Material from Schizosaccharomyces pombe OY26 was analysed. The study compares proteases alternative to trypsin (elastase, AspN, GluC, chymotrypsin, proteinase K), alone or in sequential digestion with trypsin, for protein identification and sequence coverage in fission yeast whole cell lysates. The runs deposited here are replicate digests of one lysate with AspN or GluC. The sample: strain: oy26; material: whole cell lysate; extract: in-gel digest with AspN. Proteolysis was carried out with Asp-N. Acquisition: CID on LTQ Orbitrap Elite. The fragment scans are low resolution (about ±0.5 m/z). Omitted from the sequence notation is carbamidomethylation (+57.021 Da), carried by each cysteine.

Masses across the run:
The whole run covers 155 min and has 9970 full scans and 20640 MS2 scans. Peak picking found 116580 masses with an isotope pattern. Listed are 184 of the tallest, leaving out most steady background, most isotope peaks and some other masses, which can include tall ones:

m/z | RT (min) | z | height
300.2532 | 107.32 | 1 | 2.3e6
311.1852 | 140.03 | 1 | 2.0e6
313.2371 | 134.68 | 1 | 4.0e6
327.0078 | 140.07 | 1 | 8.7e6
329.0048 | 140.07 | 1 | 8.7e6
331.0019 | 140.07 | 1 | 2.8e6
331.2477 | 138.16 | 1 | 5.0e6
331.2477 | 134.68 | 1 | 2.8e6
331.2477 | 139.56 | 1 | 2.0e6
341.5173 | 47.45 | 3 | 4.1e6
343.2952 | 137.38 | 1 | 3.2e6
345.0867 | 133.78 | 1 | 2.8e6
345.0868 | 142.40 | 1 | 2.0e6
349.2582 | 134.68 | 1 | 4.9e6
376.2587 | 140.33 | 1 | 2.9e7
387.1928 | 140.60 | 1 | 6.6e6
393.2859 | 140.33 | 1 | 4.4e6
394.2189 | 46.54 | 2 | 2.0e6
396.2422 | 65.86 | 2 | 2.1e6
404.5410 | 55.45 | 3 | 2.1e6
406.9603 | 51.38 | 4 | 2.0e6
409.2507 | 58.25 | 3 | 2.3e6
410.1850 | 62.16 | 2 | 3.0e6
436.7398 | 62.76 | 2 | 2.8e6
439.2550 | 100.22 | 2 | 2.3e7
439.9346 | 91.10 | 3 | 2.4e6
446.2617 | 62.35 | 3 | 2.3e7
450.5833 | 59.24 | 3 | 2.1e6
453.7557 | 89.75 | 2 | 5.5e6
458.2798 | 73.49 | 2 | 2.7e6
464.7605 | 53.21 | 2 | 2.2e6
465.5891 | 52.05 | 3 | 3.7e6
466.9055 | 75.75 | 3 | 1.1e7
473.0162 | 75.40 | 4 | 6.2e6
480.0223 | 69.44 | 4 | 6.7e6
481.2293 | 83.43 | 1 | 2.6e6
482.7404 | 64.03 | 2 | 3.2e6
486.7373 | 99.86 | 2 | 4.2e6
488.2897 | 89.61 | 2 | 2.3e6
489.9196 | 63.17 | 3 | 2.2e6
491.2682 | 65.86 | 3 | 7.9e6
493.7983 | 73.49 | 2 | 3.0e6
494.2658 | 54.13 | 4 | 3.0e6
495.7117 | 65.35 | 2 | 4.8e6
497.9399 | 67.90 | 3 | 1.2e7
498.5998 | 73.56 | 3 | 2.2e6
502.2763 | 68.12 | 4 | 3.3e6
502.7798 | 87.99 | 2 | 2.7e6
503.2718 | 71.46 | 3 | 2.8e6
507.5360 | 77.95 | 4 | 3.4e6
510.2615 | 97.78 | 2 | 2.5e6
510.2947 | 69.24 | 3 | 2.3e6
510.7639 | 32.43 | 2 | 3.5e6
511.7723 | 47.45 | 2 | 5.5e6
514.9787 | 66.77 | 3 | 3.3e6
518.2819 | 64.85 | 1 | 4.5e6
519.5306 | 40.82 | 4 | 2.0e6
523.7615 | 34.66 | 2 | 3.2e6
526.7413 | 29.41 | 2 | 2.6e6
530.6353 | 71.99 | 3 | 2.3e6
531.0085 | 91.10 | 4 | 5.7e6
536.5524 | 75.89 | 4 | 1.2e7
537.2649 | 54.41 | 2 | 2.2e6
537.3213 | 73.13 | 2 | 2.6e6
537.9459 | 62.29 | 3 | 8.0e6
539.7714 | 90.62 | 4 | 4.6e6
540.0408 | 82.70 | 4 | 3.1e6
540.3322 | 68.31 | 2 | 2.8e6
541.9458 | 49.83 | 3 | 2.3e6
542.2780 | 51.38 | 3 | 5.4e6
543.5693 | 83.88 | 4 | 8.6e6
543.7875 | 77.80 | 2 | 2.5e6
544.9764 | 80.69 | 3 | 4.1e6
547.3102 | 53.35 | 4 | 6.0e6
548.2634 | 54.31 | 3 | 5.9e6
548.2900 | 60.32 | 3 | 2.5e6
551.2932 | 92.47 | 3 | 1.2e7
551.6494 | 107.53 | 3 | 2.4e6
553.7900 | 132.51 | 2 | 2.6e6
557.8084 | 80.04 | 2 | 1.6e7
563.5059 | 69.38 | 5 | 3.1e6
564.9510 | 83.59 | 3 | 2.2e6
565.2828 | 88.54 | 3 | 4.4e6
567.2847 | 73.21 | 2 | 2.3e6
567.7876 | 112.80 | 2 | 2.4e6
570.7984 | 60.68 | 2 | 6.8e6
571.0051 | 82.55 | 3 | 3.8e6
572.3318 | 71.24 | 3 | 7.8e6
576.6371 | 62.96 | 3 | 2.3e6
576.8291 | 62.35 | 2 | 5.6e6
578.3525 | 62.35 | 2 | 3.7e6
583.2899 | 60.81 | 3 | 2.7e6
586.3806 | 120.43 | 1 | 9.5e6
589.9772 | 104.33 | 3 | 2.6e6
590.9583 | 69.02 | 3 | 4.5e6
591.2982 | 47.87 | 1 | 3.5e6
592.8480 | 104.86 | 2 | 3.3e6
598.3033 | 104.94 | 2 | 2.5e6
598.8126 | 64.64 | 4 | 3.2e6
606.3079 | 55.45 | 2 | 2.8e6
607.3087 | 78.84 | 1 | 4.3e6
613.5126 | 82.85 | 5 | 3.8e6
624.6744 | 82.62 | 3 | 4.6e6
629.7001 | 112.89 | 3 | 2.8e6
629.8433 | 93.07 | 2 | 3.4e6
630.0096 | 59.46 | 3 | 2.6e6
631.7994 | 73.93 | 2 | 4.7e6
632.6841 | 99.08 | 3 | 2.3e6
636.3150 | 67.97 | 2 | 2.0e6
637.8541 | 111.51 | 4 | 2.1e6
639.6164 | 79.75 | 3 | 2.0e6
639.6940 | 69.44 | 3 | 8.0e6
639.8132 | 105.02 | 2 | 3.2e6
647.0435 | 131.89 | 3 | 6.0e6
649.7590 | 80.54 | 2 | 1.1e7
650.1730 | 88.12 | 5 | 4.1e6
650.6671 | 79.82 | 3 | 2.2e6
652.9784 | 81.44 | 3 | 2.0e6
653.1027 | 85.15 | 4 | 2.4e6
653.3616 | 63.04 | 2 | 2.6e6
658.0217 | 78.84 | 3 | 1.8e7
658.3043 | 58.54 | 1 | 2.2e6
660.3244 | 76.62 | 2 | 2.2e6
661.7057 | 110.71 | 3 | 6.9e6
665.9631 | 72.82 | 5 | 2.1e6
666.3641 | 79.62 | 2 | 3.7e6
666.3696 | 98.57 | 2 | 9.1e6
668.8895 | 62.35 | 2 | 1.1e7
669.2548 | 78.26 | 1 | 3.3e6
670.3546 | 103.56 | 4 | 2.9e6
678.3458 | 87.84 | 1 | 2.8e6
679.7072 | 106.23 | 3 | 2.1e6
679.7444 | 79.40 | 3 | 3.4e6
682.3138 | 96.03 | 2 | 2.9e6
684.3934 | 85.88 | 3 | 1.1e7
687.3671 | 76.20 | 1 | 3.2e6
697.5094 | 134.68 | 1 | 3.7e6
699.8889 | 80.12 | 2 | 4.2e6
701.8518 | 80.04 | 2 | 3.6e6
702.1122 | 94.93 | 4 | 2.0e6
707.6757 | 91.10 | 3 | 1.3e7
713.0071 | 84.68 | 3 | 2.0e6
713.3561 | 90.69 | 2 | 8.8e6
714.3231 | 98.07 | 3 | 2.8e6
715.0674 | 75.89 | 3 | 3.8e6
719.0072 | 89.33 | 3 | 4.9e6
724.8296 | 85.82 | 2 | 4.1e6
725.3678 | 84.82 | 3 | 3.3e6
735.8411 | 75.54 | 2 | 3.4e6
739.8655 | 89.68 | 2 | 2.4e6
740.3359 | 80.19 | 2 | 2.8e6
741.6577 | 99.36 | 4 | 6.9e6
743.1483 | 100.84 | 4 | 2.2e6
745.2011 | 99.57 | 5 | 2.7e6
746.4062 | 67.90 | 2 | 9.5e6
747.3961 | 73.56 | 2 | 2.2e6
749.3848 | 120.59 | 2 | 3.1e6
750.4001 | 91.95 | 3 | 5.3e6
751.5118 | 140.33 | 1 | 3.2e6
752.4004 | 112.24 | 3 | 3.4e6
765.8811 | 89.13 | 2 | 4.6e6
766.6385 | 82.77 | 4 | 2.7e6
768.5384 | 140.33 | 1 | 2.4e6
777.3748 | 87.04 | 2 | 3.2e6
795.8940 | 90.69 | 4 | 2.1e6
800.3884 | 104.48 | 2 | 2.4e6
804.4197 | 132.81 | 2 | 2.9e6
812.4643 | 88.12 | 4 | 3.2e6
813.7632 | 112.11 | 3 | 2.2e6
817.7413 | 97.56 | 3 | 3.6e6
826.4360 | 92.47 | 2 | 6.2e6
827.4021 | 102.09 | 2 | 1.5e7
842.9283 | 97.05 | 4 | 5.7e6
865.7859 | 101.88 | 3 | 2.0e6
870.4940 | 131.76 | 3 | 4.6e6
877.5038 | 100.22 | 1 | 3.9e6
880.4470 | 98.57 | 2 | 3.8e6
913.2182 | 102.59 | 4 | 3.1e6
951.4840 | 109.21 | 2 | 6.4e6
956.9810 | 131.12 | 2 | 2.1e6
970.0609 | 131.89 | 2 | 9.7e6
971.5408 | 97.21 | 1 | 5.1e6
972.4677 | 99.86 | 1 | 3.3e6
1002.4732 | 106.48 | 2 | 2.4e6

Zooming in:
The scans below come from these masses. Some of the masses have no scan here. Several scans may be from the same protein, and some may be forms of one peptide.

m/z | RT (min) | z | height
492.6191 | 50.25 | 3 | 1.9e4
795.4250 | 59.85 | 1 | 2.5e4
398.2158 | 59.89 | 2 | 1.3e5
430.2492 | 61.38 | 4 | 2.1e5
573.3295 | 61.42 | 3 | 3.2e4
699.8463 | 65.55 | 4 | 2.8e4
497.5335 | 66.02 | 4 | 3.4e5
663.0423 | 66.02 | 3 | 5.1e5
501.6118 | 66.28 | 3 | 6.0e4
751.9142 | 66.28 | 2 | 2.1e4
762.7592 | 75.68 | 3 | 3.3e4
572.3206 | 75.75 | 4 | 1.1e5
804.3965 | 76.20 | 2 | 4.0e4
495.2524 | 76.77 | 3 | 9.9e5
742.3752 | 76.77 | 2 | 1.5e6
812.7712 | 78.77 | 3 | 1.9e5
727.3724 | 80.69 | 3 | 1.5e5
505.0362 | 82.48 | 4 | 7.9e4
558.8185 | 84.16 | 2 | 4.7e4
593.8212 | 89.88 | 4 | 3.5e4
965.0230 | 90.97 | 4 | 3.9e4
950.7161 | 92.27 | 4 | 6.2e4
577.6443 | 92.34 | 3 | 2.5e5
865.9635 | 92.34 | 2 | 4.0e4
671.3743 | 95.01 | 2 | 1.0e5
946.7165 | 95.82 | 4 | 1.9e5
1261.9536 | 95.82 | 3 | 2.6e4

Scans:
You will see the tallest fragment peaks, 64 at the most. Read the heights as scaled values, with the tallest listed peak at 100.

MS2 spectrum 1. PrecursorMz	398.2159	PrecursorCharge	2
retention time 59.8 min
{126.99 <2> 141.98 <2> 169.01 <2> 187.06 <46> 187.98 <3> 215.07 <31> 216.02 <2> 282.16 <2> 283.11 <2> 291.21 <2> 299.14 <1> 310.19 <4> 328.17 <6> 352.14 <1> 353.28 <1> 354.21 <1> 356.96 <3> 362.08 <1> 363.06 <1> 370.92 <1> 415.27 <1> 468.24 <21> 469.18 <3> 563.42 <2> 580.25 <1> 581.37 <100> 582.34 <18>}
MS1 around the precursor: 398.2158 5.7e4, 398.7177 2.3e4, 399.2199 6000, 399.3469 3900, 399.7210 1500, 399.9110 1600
Assigned peaks: {"468.24": "y4", "581.37": "y5 +L", "215.07": "b2 +DV", "328.17": "b3 +L", "187.06": "a2", "469.18": "y4 isotope", "582.34": "y5 isotope"}
Possible peptides:
- DVLSAYK - 95%

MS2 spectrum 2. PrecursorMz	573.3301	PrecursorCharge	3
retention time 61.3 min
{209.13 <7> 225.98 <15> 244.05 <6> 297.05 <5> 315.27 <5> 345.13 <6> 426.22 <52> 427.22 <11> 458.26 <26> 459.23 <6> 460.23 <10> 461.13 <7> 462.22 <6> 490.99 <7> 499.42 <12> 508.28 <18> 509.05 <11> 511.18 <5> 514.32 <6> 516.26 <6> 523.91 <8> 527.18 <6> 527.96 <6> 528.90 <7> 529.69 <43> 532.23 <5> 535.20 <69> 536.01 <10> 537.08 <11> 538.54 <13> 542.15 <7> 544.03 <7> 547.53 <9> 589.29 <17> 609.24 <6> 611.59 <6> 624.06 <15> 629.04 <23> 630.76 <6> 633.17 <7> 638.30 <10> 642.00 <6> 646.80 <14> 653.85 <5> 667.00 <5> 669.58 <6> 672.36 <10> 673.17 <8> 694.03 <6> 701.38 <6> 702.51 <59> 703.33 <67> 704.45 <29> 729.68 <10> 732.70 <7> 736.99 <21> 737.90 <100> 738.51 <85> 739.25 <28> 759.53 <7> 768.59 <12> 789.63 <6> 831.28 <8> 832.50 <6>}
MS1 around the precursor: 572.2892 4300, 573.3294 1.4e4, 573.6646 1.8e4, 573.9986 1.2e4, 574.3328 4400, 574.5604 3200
Assigned peaks: {"426.22": "y4", "589.29": "y5 +Y", "703.33": "y6 +N", "831.28": "y7 +K", "629.04": "y11 2+", "702.51": "y12 2+ +F", "737.90": "y13 2+ +A", "535.20": "y14 3+ +K", "244.05": "b2 +DK", "315.27": "b3 +A", "646.80": "b11 2+", "225.98": "b2-H2O", "499.42": "b9-H2O 2+ or y9-H2O 2+", "508.28": "y9 2+ or b9 2+", "427.22": "y4 isotope", "704.45": "y6 isotope"}
Possible peptides:
- DKAFLKALKNYPGPR - 99%

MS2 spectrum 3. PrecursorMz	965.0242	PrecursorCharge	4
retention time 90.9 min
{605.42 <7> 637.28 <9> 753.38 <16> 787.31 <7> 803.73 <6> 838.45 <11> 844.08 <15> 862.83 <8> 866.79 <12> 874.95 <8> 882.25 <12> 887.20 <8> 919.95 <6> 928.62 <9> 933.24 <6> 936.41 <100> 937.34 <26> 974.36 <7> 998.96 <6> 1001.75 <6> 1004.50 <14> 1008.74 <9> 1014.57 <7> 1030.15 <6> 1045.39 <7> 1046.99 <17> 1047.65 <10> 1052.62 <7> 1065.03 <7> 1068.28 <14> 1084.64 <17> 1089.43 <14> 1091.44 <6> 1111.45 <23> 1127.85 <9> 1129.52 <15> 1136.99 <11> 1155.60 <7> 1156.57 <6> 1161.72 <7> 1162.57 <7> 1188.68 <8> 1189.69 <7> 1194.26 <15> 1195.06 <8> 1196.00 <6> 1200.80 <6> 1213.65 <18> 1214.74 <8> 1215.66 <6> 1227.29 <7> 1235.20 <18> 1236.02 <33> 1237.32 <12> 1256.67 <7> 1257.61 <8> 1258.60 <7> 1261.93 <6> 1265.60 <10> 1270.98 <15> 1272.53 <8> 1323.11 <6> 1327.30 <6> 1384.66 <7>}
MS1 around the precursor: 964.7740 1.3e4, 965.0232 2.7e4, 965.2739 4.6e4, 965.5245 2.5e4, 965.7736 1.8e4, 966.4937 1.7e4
Assigned peaks: {"605.42": "y5", "1213.65": "y10", "1129.52": "y20 2+", "753.38": "y20 3+", "1235.20": "y22 2+ +PD", "1270.98": "y23 2+ +A", "1068.28": "y29 3+", "1089.43": "b10", "1188.68": "b11 +V", "1237.32": "b34 3+", "637.28": "b6-H2O", "838.45": "b8-NH3", "1194.26": "b22 2+ or b33 3+", "1189.69": "b11 isotope", "1214.74": "y10 isotope"}
Possible peptides:
- DPVSKKVTAYVQAPDGTRITCVKGAPLWVLKTVEE via the M+1 peak - 90%

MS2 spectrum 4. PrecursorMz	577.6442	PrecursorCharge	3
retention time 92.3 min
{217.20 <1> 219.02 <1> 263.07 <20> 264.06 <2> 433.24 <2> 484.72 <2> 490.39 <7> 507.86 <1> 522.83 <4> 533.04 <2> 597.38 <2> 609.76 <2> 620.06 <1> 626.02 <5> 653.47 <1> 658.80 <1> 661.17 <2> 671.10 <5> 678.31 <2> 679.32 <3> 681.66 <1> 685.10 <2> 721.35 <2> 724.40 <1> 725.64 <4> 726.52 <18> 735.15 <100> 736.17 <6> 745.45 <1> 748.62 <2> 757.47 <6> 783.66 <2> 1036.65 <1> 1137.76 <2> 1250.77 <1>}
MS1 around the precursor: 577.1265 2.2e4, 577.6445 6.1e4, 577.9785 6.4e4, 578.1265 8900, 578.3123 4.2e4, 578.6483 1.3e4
Assigned peaks: {"263.07": "y2 +PF", "533.04": "b9 2+", "671.10": "b11 2+ +EF", "735.15": "b12 2+ +Q", "490.39": "b12 3+", "783.66": "b13 2+ +P", "522.83": "b13 3+"}
Possible peptides:
- SMLTKYKVIEFQPF - 99%

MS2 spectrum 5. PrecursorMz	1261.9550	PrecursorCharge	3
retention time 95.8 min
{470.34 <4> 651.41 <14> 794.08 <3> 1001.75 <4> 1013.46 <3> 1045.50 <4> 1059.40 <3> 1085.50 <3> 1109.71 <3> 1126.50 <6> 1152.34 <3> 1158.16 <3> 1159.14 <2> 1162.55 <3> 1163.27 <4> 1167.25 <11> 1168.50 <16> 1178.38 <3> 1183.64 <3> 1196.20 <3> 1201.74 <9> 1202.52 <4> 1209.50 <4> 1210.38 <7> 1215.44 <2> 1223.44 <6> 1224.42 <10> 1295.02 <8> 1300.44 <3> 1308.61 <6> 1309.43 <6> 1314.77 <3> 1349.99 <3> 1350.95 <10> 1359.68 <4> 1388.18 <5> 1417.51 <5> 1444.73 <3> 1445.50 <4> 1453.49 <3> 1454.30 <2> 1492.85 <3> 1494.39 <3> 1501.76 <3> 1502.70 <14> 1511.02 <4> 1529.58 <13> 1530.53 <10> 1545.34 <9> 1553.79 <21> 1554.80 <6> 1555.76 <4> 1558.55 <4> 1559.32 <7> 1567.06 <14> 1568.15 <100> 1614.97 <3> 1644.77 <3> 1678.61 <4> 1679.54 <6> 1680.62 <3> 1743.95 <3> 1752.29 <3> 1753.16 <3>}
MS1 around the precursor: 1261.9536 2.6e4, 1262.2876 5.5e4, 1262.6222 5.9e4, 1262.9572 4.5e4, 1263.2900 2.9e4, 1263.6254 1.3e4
Assigned peaks: {"651.41": "y6", "1168.50": "y12", "1013.46": "b9", "1126.50": "b10 +L", "1183.64": "b11 +G", "1314.77": "b12 +M", "794.08": "b15 2+ +GTN", "1167.25": "b21 2+", "1308.61": "b24 2+ +LGL", "1501.76": "b29 2+", "1567.06": "b30 2+ +M", "1752.29": "b34 2+", "1201.74": "b35 3+ +V"}
Possible peptides:
- DIAKETARQLGMGTNIYNAERLGLTGGGNMPGSEVY - 90%

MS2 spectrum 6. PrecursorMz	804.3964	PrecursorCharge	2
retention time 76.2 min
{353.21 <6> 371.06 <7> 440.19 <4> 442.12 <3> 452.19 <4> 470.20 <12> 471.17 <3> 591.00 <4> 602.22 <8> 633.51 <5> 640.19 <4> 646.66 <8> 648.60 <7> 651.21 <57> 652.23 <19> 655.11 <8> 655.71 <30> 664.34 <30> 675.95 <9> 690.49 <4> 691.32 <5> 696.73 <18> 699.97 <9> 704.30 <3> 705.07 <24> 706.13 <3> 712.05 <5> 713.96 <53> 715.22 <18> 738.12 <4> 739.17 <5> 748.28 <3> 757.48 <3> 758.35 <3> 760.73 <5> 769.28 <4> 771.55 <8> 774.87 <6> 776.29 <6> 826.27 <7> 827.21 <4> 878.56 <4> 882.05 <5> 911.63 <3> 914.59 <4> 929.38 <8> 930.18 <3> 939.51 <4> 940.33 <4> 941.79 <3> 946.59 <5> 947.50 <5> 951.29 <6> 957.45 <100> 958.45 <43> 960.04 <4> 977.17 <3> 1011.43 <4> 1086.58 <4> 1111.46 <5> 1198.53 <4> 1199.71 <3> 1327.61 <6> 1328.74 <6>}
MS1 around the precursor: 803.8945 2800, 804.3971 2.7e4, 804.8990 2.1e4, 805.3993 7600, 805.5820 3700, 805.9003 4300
Assigned peaks: {"651.21": "y6", "440.19": "b4", "826.27": "b9", "957.45": "b10 +M", "1111.46": "b12 +PG", "1198.53": "b13 +S", "1327.61": "b14 +E", "664.34": "b14 2+", "713.96": "b15 2+ +V", "939.51": "b10-H2O", "940.33": "b10-NH3", "470.20": "b10-H2O 2+", "705.07": "b15-H2O 2+", "929.38": "a10", "652.23": "y6 isotope", "827.21": "b9 isotope", "958.45": "b10 isotope", "1199.71": "b13 isotope", "1328.74": "b14 isotope"}
Possible peptides:
- RLGLTGGGNMPGSEVY - 99%

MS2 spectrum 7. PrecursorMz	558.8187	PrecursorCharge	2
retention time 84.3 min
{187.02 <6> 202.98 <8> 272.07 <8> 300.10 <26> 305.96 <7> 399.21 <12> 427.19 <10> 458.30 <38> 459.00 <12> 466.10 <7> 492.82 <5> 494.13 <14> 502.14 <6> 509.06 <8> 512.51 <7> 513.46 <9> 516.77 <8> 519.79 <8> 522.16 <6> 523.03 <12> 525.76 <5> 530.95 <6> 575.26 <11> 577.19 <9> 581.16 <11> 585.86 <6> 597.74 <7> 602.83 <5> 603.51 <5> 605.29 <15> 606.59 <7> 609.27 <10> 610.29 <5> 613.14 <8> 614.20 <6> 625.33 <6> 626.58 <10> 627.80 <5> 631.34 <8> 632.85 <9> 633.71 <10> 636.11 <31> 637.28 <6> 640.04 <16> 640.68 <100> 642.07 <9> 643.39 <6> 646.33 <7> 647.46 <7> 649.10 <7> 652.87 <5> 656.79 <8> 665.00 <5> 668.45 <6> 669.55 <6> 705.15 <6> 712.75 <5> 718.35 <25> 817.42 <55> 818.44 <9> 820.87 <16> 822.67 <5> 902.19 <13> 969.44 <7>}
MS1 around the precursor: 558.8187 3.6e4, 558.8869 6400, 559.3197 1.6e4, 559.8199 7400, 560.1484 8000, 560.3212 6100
Assigned peaks: {"605.29": "y5", "718.35": "y6 +L", "817.42": "y7 +V", "300.10": "b2 +LW", "399.21": "b3 +V", "969.44": "b8", "272.07": "a2", "818.44": "y7 isotope"}
Possible peptides:
- LWVLKTVEE - 99%

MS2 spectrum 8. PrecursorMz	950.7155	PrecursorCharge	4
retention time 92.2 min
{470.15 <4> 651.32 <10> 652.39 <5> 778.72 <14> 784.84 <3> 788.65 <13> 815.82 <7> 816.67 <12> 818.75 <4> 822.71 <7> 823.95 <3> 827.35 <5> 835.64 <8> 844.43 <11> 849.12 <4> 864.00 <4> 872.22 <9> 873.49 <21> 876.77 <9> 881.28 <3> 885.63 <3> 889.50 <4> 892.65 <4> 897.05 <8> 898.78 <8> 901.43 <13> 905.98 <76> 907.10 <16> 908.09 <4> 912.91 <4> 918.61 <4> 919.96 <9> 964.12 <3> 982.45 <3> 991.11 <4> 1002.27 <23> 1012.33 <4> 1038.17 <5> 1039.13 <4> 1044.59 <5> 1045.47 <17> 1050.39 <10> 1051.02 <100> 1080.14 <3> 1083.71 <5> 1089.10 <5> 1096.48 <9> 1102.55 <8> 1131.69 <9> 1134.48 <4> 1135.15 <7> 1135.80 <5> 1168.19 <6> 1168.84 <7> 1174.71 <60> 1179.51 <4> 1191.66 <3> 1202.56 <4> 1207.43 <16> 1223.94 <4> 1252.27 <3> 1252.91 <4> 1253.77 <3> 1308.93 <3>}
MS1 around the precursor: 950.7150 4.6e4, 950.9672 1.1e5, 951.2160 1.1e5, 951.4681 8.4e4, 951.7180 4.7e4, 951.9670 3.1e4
Assigned peaks: {"651.32": "y6", "876.77": "y17 2+", "1051.02": "y20 2+ +YNA", "885.63": "b8", "1089.10": "b20 2+", "778.72": "b21 3+ +R", "1252.27": "b23 2+ +LG", "652.39": "y6 isotope"}
Possible peptides:
- DIAKETARQLGMGTNIYNAERLGLTGGGNM(+15.99)PGSEVY - 85%

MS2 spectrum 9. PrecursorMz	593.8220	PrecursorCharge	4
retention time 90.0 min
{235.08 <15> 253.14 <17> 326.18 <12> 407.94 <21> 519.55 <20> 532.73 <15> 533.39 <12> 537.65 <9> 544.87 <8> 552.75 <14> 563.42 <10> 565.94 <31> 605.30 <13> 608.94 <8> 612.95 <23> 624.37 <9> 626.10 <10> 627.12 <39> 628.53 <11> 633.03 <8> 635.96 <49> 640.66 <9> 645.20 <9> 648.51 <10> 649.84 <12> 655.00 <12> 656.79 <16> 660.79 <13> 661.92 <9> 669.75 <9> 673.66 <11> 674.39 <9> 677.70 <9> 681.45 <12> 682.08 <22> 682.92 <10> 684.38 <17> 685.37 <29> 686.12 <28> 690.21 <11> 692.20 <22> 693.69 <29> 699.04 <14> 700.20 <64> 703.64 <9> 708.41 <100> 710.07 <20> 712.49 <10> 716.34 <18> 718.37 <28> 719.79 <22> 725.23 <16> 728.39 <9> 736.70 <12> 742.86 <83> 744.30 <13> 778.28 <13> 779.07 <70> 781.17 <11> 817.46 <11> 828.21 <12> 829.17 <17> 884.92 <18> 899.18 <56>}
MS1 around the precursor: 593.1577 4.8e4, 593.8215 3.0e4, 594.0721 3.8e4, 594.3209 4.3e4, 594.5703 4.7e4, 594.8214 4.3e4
Compared with scan 7, the neutral mass is about 1255.64 Da heavier. Recurring here: scan 7's y5, y6 and y7.
Assigned peaks: {"605.30": "y5", "718.37": "y6 +L", "817.46": "y7 +V", "544.87": "b10 2+", "685.37": "b13 2+ +APL", "828.21": "b15 2+ +WV", "742.86": "b20 3+"}
Possible peptides:
- DGTRITCVKGAPLWVLKTVEE - 99%

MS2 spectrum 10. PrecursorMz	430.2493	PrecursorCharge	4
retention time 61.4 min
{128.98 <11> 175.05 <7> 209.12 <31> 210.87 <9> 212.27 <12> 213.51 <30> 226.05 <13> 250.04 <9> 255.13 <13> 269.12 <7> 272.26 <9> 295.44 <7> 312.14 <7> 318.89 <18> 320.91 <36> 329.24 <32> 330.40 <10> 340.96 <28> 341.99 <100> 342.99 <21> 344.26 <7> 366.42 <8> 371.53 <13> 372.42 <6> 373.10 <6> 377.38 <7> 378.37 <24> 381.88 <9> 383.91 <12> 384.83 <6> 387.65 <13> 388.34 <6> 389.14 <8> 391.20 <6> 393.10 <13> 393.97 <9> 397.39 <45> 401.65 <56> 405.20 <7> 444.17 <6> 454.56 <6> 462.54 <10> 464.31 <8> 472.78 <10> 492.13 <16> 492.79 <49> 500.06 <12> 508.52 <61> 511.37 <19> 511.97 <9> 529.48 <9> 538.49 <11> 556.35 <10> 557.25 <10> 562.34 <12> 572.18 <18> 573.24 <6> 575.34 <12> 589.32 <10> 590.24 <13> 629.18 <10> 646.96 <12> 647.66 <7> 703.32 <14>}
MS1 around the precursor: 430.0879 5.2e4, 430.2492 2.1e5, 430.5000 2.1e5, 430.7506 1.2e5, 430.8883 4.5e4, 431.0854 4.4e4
The same neutral mass as scan 2, at another charge and at about the same time. The peaks in common include that scan's b11 2+, y5 and y11 2+.
Assigned peaks: {"175.05": "y1 +R", "272.26": "y2 +P", "329.24": "y3 +G", "589.32": "y5 +YP", "472.78": "y8 2+ +LKN", "629.18": "y11 2+ +LKA", "575.34": "b5", "387.65": "b7 2+ +KA", "646.96": "b11 2+", "255.13": "y2-NH3", "312.14": "y3-NH3", "226.05": "b2-H2O", "508.52": "y9 2+ or b9 2+", "572.18": "y10 2+ or y5-NH3", "703.32": "y6 or b6"}
Possible peptides:
- DKAFLKALKNYPGPR - 99%

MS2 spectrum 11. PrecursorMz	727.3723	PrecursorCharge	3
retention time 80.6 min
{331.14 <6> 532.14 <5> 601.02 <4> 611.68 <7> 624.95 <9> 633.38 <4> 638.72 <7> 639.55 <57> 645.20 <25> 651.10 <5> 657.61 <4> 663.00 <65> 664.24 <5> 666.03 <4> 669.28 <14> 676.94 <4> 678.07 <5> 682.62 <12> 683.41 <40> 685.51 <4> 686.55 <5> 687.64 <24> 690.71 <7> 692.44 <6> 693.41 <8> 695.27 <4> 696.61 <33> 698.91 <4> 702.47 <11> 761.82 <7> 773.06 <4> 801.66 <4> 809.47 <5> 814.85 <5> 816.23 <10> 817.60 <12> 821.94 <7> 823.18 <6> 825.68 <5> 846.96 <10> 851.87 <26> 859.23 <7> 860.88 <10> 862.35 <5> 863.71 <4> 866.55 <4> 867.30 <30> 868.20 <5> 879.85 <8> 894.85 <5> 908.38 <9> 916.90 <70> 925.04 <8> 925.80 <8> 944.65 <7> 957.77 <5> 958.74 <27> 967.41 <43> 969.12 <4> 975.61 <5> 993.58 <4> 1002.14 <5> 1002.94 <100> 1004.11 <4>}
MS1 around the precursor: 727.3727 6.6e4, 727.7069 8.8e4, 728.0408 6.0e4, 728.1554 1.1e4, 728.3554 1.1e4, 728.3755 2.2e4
Assigned peaks: {"860.88": "y18 2+", "532.14": "b5", "862.35": "b9", "817.60": "b16 2+", "867.30": "b17 2+ +V", "916.90": "b18 2+ +V", "967.41": "b19 2+ +T", "645.20": "b19 3+", "1002.94": "b20 2+ +A", "702.47": "b21 3+ +T", "925.04": "y19-H2O 2+"}
Possible peptides:
- DPTFASSGVKRGEGLMVVTATG - 90%

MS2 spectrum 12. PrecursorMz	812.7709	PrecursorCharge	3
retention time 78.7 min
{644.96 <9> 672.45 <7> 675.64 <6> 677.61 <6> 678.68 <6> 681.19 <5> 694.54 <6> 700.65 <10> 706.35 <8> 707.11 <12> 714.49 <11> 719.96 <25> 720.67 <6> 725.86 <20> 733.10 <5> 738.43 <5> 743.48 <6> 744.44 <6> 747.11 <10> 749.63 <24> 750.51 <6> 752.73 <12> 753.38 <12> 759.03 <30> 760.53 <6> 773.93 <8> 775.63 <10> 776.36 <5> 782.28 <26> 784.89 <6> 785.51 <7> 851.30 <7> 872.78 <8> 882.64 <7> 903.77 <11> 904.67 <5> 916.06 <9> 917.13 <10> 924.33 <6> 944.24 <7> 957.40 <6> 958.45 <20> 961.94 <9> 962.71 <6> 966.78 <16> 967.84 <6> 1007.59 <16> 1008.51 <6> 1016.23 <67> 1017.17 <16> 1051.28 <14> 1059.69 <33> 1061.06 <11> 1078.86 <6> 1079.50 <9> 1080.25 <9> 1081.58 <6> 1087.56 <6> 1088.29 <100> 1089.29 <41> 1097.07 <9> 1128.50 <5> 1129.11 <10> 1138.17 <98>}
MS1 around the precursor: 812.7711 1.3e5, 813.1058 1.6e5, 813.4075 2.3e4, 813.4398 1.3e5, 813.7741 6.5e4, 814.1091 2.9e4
Assigned peaks: {"753.38": "y8", "1097.07": "y22 2+", "1087.56": "b10", "916.06": "b17 2+", "966.78": "b18 2+ +T", "1016.23": "b19 2+ +V", "1059.69": "b20 2+ +S", "1088.29": "b21 2+ +G", "759.03": "b22 3+ +V"}
Possible peptides:
- DKTGTLTKNKLSLGEPFTVSGVSG - 90%

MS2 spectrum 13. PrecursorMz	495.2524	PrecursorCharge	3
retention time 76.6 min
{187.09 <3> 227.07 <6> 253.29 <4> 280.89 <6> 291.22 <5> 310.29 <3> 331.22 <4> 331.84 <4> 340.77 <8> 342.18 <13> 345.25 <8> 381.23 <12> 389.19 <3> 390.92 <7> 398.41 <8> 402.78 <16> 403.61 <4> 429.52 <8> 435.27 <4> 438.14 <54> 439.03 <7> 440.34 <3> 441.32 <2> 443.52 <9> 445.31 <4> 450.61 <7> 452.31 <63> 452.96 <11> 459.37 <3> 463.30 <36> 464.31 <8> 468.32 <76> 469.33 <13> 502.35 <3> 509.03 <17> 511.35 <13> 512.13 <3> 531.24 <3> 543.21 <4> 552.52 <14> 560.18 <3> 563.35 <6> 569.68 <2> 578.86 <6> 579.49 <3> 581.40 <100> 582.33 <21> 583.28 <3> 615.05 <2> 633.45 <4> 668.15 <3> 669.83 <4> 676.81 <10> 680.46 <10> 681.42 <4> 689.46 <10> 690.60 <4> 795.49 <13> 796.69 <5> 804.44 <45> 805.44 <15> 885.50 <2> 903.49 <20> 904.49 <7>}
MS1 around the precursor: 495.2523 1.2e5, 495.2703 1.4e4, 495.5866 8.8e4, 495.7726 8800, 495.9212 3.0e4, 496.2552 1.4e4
Compared with scan 1, the neutral mass is about 688.32 Da heavier. Shared peaks include scan 1's y4 and y5. Shifted by that mass: that scan's b2 to 903.49 (b8 here).
Assigned peaks: {"310.29": "y2 +YK", "381.23": "y3 +A", "468.32": "y4 +S", "581.40": "y5 +L", "291.22": "y5 2+", "680.46": "y6 +V", "340.77": "y6 2+", "795.49": "y7 +D", "398.41": "y7 2+", "511.35": "y9 2+ +PE", "253.29": "b2 +DH", "463.30": "b4 +PI", "689.46": "b6 +PE", "345.25": "b6 2+", "804.44": "b7 +D", "402.78": "b7 2+", "903.49": "b8 +V", "452.31": "b8 2+", "509.03": "b9 2+ +L", "552.52": "b10 2+ +S", "563.35": "y5-H2O", "445.31": "b4-H2O", "885.50": "b8-H2O", "443.52": "b8-H2O 2+", "464.31": "b4 isotope", "469.33": "y4 isotope", "582.33": "y5 isotope", "681.42": "y6 isotope", "690.60": "b6 isotope", "796.69": "y7 isotope", "805.44": "b7 isotope", "904.49": "b8 isotope"}
Possible peptides:
- DHPIPEDVLSAYK - 99%

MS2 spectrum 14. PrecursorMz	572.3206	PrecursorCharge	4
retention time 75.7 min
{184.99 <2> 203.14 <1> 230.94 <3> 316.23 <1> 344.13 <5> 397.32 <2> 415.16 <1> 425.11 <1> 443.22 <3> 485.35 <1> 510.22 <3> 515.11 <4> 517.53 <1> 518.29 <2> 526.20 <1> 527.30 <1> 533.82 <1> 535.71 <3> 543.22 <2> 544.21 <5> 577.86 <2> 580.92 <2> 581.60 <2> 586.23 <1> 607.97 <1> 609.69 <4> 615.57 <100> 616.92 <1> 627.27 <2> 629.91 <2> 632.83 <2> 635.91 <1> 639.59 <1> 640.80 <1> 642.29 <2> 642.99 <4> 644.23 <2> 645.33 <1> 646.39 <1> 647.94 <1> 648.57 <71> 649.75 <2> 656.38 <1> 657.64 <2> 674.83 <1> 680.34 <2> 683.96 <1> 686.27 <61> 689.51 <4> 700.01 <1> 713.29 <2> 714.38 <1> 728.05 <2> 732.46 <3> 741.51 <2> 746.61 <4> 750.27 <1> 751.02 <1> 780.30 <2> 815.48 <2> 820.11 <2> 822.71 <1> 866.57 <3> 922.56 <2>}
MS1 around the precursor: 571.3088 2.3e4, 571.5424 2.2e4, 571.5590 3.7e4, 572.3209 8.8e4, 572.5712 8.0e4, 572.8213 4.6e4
Assigned peaks: {"544.21": "y15 3+", "577.86": "y16 3+ +T", "648.57": "y18 3+ +VL", "686.27": "y19 3+ +L", "230.94": "b2 +DD", "344.13": "b3 +L", "443.22": "b4 +V", "615.57": "y17 3+ or b12 2+"}
Possible peptides:
- DDLVLTACLAASRKRKGLDAI - 95%

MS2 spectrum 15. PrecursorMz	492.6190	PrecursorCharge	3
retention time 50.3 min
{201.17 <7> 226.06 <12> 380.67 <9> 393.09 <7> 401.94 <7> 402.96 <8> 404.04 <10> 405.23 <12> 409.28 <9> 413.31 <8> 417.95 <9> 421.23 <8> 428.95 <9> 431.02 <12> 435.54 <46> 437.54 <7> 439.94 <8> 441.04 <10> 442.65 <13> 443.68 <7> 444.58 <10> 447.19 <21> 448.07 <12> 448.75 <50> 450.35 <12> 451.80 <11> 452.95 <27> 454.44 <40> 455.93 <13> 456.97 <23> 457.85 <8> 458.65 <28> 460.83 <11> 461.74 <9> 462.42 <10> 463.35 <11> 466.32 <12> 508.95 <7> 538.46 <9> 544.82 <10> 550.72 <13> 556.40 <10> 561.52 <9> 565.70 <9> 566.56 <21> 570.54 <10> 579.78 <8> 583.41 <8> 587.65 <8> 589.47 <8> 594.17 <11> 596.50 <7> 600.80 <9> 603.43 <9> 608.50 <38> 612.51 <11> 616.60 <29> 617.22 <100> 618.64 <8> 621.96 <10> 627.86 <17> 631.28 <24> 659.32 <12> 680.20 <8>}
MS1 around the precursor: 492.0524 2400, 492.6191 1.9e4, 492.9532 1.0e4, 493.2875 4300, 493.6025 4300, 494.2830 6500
Assigned peaks: {"631.28": "y6", "431.02": "y8 2+ +TK", "566.56": "y11 2+ +GTL", "617.22": "y12 2+ +T", "454.44": "y13 3+ +K", "600.80": "b11 2+"}
Possible peptides:
- DKTGTLTKNKLSLG - 50%

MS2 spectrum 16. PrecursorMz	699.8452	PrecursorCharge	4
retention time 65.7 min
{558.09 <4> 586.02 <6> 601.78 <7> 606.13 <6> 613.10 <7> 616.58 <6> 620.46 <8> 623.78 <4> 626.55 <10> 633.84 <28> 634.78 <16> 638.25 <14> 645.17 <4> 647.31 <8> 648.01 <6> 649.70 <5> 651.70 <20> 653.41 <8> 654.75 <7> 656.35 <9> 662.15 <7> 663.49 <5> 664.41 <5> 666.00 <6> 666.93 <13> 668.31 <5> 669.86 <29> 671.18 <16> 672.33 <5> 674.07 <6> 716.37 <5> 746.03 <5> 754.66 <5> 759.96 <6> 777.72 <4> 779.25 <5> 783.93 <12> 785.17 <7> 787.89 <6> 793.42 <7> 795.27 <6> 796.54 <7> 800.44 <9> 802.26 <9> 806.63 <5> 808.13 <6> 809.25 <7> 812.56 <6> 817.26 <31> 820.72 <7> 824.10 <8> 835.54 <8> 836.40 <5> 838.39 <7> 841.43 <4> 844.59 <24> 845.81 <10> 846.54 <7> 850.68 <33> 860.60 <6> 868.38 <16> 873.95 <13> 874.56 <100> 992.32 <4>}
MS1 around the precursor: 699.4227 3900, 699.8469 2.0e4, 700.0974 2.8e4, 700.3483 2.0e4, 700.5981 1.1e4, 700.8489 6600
Assigned peaks: {"716.37": "b6", "873.95": "b16 2+", "783.93": "b22 3+", "850.68": "b24 3+ +VT", "824.10": "y17-H2O 2+"}
Possible peptides:
- DKHYGDPTFASSGVKRGEGLM(+15.99)VVTATG - 80%

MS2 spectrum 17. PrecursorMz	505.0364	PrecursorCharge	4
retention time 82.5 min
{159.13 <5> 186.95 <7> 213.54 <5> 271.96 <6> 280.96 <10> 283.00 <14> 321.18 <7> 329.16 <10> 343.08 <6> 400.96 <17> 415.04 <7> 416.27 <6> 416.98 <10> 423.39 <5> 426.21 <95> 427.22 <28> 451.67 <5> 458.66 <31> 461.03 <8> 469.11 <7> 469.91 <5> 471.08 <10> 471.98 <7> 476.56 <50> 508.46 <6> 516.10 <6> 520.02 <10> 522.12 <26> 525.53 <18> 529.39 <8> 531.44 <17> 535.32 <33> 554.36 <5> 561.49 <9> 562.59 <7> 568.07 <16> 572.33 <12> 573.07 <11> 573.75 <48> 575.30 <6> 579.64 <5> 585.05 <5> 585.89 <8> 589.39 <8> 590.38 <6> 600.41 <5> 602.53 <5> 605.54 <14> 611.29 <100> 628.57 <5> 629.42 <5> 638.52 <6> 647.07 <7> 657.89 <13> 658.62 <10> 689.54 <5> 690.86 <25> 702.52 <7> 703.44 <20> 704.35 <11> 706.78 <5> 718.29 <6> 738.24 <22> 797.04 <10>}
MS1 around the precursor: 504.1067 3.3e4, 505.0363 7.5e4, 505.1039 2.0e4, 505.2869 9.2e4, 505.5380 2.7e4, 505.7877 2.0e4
Against scan 2, this peptide measures about 299.15 Da heavier. Recurring here: scan 2's y4, y5, y6, y12 2+, y13 2+ and y14 3+.
Assigned peaks: {"329.16": "y3 +GPR", "426.21": "y4 +P", "589.39": "y5 +Y", "703.44": "y6 +N", "508.46": "y9 2+ +ALK", "702.52": "y12 2+ +FLK", "738.24": "y13 2+ +A", "535.32": "y14 3+ +K", "573.75": "y15 3+ +D", "611.29": "y16 3+ +I", "186.95": "b2 +DA", "415.04": "b4 +ID", "657.89": "b12 2+", "531.44": "b14 3+ +NY", "159.13": "a2", "572.33": "y10 2+ or y5-NH3", "427.22": "y4 isotope", "704.35": "y6 isotope"}
Possible peptides:
- DAIDKAFLKALKNYPGPR - 99%

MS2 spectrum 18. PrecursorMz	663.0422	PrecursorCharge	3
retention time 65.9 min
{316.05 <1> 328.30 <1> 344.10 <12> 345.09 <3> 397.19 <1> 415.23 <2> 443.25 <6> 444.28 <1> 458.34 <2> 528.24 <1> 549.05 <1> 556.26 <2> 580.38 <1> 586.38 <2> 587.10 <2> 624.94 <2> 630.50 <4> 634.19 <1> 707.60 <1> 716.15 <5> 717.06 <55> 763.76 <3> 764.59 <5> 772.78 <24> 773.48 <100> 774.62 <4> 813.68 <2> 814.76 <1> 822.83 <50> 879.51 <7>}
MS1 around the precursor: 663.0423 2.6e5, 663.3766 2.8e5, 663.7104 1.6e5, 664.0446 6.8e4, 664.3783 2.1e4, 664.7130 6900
Relative to scan 14, the neutral mass is about 299.15 Da lighter. Recurring here: that scan's b3 and b4. Moved by the same mass, divided by the ion's charge: scan 14's y19 3+ to 586.38 (y16 3+ here).
Assigned peaks: {"630.50": "y11 2+", "772.78": "y14 2+ +LTA", "822.83": "y15 2+ +V", "879.51": "y16 2+ +L", "586.38": "y16 3+", "344.10": "b3 +DDL", "443.25": "b4 +V", "556.26": "b5 +L", "813.68": "y15-H2O 2+", "444.28": "b4 isotope"}
Possible peptides:
- DDLVLTACLAASRKRKGL - 90%

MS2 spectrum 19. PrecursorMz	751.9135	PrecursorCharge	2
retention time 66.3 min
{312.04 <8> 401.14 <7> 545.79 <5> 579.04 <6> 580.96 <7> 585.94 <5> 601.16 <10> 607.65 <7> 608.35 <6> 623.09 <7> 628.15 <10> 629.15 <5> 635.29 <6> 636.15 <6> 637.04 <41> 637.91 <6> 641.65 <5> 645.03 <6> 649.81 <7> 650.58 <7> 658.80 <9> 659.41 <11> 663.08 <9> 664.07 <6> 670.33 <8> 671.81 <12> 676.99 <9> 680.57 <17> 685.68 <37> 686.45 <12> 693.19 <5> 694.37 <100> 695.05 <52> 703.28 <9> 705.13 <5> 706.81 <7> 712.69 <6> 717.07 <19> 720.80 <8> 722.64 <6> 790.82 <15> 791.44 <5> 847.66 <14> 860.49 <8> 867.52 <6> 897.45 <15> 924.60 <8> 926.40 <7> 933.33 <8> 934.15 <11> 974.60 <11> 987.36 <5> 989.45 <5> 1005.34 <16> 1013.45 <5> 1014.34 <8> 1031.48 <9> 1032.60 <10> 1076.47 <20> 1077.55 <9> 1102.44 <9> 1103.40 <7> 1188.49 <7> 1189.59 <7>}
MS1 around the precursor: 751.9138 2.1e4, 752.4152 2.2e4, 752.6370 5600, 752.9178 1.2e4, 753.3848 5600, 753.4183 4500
Assigned peaks: {"312.04": "b3 +DPV", "926.40": "b9", "1188.49": "b11 +YV", "637.04": "y12-H2O 2+", "685.68": "y13-H2O 2+ or b13-H2O 2+", "694.37": "y13 2+ or b13 2+", "1189.59": "b11 isotope"}
Possible peptides:
- DPVSKKVTAYVQAP - 90%

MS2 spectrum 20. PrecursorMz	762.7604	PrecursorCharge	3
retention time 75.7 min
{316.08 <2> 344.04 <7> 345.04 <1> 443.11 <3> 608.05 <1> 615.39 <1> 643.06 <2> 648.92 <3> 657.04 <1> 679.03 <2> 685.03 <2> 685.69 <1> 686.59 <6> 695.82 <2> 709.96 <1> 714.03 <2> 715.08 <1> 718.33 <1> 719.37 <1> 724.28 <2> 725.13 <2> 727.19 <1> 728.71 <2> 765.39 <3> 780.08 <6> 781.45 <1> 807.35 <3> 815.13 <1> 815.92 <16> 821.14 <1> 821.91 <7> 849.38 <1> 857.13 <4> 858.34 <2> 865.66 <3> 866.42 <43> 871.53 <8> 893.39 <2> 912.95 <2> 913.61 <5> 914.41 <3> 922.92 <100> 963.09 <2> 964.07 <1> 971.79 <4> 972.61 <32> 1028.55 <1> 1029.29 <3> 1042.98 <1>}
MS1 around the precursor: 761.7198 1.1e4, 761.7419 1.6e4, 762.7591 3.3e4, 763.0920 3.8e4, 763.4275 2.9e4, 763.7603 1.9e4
Compared with scan 18, this peptide measures about 299.15 Da heavier. Shared peaks include that scan's b3 and b4. Moved by the same mass, divided by the ion's charge: scan 18's y11 2+ to 780.08 (y14 2+ here).
Assigned peaks: {"780.08": "y14 2+", "815.92": "y15 2+ +A", "866.42": "y16 2+ +T", "922.92": "y17 2+ +L", "344.04": "b3 +DDL", "443.11": "b4 +V", "857.13": "y16-H2O 2+", "913.61": "y17-H2O 2+", "963.09": "y18-H2O 2+", "871.53": "b8-NH3"}
Possible peptides:
- DDLVLTACLAASRKRKGLDAI - 90%

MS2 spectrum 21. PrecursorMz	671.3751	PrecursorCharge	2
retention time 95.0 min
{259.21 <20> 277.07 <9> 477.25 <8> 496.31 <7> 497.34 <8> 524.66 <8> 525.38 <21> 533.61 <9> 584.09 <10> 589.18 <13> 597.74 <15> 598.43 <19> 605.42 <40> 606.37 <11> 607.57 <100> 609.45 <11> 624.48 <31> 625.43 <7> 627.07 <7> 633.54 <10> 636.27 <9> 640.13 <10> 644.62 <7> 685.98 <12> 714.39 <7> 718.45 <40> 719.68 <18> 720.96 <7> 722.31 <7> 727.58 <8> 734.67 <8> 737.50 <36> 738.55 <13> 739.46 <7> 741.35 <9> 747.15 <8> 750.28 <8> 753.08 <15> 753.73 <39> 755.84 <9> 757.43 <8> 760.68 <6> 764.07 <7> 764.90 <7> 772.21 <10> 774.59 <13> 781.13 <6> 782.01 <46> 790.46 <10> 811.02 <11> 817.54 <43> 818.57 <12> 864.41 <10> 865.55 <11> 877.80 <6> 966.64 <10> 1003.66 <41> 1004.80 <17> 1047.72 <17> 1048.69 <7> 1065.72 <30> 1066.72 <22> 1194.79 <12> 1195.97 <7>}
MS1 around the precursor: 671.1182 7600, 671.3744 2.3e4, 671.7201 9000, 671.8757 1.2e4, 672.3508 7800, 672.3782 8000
Relative to scan 7, the neutral mass is about 225.11 Da heavier. Recurring here: scan 7's y5, y6 and y7. Moved by the same mass: scan 7's b2 to 525.38 (b5 here), b3 to 624.48 (b6 here), b8 to 1194.79 (b11 here).
Assigned peaks: {"277.07": "y2 +EE", "477.25": "y4 +TV", "605.42": "y5 +K", "718.45": "y6 +L", "817.54": "y7 +V", "1003.66": "y8 +W", "607.57": "y10 2+ +PL", "525.38": "b5", "624.48": "b6 +V", "737.50": "b7 +L", "865.55": "b8 +K", "966.64": "b9 +T", "1065.72": "b10 +V", "533.61": "b10 2+", "1194.79": "b11 +E", "259.21": "y2-H2O", "1047.72": "b10-H2O", "497.34": "a5", "606.37": "y5 isotope", "625.43": "b6 isotope", "738.55": "b7 isotope", "818.57": "y7 isotope", "1004.80": "y8 isotope", "1066.72": "b10 isotope", "1195.97": "b11 isotope"}
Possible peptides:
- GAPLWVLKTVEE - 99%

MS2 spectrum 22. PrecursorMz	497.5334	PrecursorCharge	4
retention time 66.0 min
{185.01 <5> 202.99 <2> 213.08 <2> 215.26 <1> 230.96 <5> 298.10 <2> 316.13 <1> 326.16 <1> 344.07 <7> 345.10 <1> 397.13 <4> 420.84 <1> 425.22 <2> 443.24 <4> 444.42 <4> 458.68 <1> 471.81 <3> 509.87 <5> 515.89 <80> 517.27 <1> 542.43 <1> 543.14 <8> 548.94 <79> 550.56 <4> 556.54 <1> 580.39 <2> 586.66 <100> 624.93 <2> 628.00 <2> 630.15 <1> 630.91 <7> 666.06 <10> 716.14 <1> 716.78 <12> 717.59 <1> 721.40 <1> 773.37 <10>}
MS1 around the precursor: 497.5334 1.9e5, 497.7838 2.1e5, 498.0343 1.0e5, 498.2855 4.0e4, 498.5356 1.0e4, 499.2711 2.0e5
The same neutral mass as scan 18, in a different charge state and at about the same time. Recurring here: that scan's b3, b4 and y16 3+.
Assigned peaks: {"550.56": "y10 2+", "666.06": "y12 2+ +AC", "716.78": "y13 2+ +T", "773.37": "y14 2+ +L", "515.89": "y14 3+", "548.94": "y15 3+ +V", "586.66": "y16 3+ +L", "624.93": "y17 3+ +D", "230.96": "b2 +DD", "344.07": "b3 +L", "443.24": "b4 +V", "213.08": "b2-H2O", "202.99": "a2"}
Possible peptides:
- DDLVLTACLAASRKRKGL - 99%

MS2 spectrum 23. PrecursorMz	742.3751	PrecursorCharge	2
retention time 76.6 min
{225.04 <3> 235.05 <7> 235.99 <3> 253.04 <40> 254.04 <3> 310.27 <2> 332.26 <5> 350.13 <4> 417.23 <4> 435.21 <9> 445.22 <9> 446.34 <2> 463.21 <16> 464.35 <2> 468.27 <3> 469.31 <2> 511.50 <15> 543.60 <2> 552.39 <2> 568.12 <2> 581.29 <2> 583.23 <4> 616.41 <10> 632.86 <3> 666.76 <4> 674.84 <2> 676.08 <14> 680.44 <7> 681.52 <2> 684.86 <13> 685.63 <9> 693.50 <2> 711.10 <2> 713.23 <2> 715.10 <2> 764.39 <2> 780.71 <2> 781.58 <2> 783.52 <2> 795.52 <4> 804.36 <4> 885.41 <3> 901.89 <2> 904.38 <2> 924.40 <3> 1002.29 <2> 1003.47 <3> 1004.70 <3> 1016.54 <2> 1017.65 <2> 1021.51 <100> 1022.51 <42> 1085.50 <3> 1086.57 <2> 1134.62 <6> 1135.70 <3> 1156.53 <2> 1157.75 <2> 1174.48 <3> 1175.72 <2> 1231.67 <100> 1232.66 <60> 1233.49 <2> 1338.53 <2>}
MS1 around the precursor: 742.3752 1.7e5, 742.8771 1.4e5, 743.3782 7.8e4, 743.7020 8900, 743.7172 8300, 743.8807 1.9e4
The same neutral mass as scan 13, in a different charge state and at about the same time. The peaks in common include that scan's b4, b7, y2, y4, y5, y6, y7 and y9 2+.
Assigned peaks: {"310.27": "y2 +YK", "468.27": "y4 +SA", "581.29": "y5 +L", "680.44": "y6 +V", "795.52": "y7 +D", "924.40": "y8 +E", "1021.51": "y9 +P", "511.50": "y9 2+", "1134.62": "y10 +I", "1231.67": "y11 +P", "616.41": "y11 2+", "684.86": "y12 2+ +H", "253.04": "b2 +DH", "350.13": "b3 +P", "463.21": "b4 +I", "804.36": "b7 +PED", "1016.54": "b9 +VL", "1174.48": "b11 +SA", "1003.47": "y9-H2O", "676.08": "y12-H2O 2+", "235.05": "b2-H2O", "445.22": "b4-H2O", "885.41": "b8-H2O", "1085.50": "b10-H2O", "1156.53": "b11-H2O", "225.04": "a2", "435.21": "a4", "446.34": "b4-H2O isotope", "464.35": "b4 isotope", "681.52": "y6 isotope", "1017.65": "b9 isotope", "1022.51": "y9 isotope", "1086.57": "b10-H2O isotope", "1135.70": "y10 isotope", "1232.66": "y11 isotope"}
Possible peptides:
- DHPIPEDVLSAYK - 99%

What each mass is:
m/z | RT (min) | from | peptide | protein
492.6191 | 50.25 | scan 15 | DKTGTLTKNKLSLG (uncertain) | pma1, if the peptide is right
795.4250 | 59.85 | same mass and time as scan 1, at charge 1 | DVLSAYK | pma1
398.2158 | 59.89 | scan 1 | DVLSAYK | pma1
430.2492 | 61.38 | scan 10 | DKAFLKALKNYPGPR | pma1
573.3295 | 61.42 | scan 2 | DKAFLKALKNYPGPR | pma1
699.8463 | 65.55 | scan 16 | DKHYGDPTFASSGVKRGEGLM(+15.99)VVTATG (uncertain) | pma1, if the peptide is right
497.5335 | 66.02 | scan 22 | DDLVLTACLAASRKRKGL | pma1
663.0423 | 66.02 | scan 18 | DDLVLTACLAASRKRKGL | pma1
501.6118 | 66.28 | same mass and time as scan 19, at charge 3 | DPVSKKVTAYVQAP | pma1
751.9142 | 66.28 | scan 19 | DPVSKKVTAYVQAP | pma1
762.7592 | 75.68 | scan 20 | DDLVLTACLAASRKRKGLDAI | pma1
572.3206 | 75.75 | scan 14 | DDLVLTACLAASRKRKGLDAI | pma1
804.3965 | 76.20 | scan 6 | RLGLTGGGNMPGSEVY | pma1
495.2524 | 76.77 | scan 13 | DHPIPEDVLSAYK | pma1
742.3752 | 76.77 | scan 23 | DHPIPEDVLSAYK | pma1
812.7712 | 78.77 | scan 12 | DKTGTLTKNKLSLGEPFTVSGVSG | pma1
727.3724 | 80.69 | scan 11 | DPTFASSGVKRGEGLMVVTATG | pma1
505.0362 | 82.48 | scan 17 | DAIDKAFLKALKNYPGPR | pma1
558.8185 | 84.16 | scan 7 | LWVLKTVEE | pma1
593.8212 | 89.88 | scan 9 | DGTRITCVKGAPLWVLKTVEE | pma1
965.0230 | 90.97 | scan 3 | DPVSKKVTAYVQAPDGTRITCVKGAPLWVLKTVEE via the M+1 peak | pma1
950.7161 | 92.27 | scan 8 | DIAKETARQLGMGTNIYNAERLGLTGGGNM(+15.99)PGSEVY | pma1
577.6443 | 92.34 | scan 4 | SMLTKYKVIEFQPF | pma1
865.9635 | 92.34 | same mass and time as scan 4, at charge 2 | SMLTKYKVIEFQPF | pma1
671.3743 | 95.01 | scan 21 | GAPLWVLKTVEE | pma1
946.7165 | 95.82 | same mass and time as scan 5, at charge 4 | DIAKETARQLGMGTNIYNAERLGLTGGGNMPGSEVY | pma1
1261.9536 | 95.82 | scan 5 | DIAKETARQLGMGTNIYNAERLGLTGGGNMPGSEVY | pma1

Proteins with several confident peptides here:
- Scans 1, 2, 3, 4, 5, 6, 7, 8, 9, 10, 11, 12, 13, 14, 17, 18, 19, 20, 21, 22 and 23: 16 peptides of Plasma membrane ATPase 1 (pma1, P09627). These scans cover residues 241-262, 376-497 and 561-596 of its 919 residues. Scans 15 and 16 may belong here too.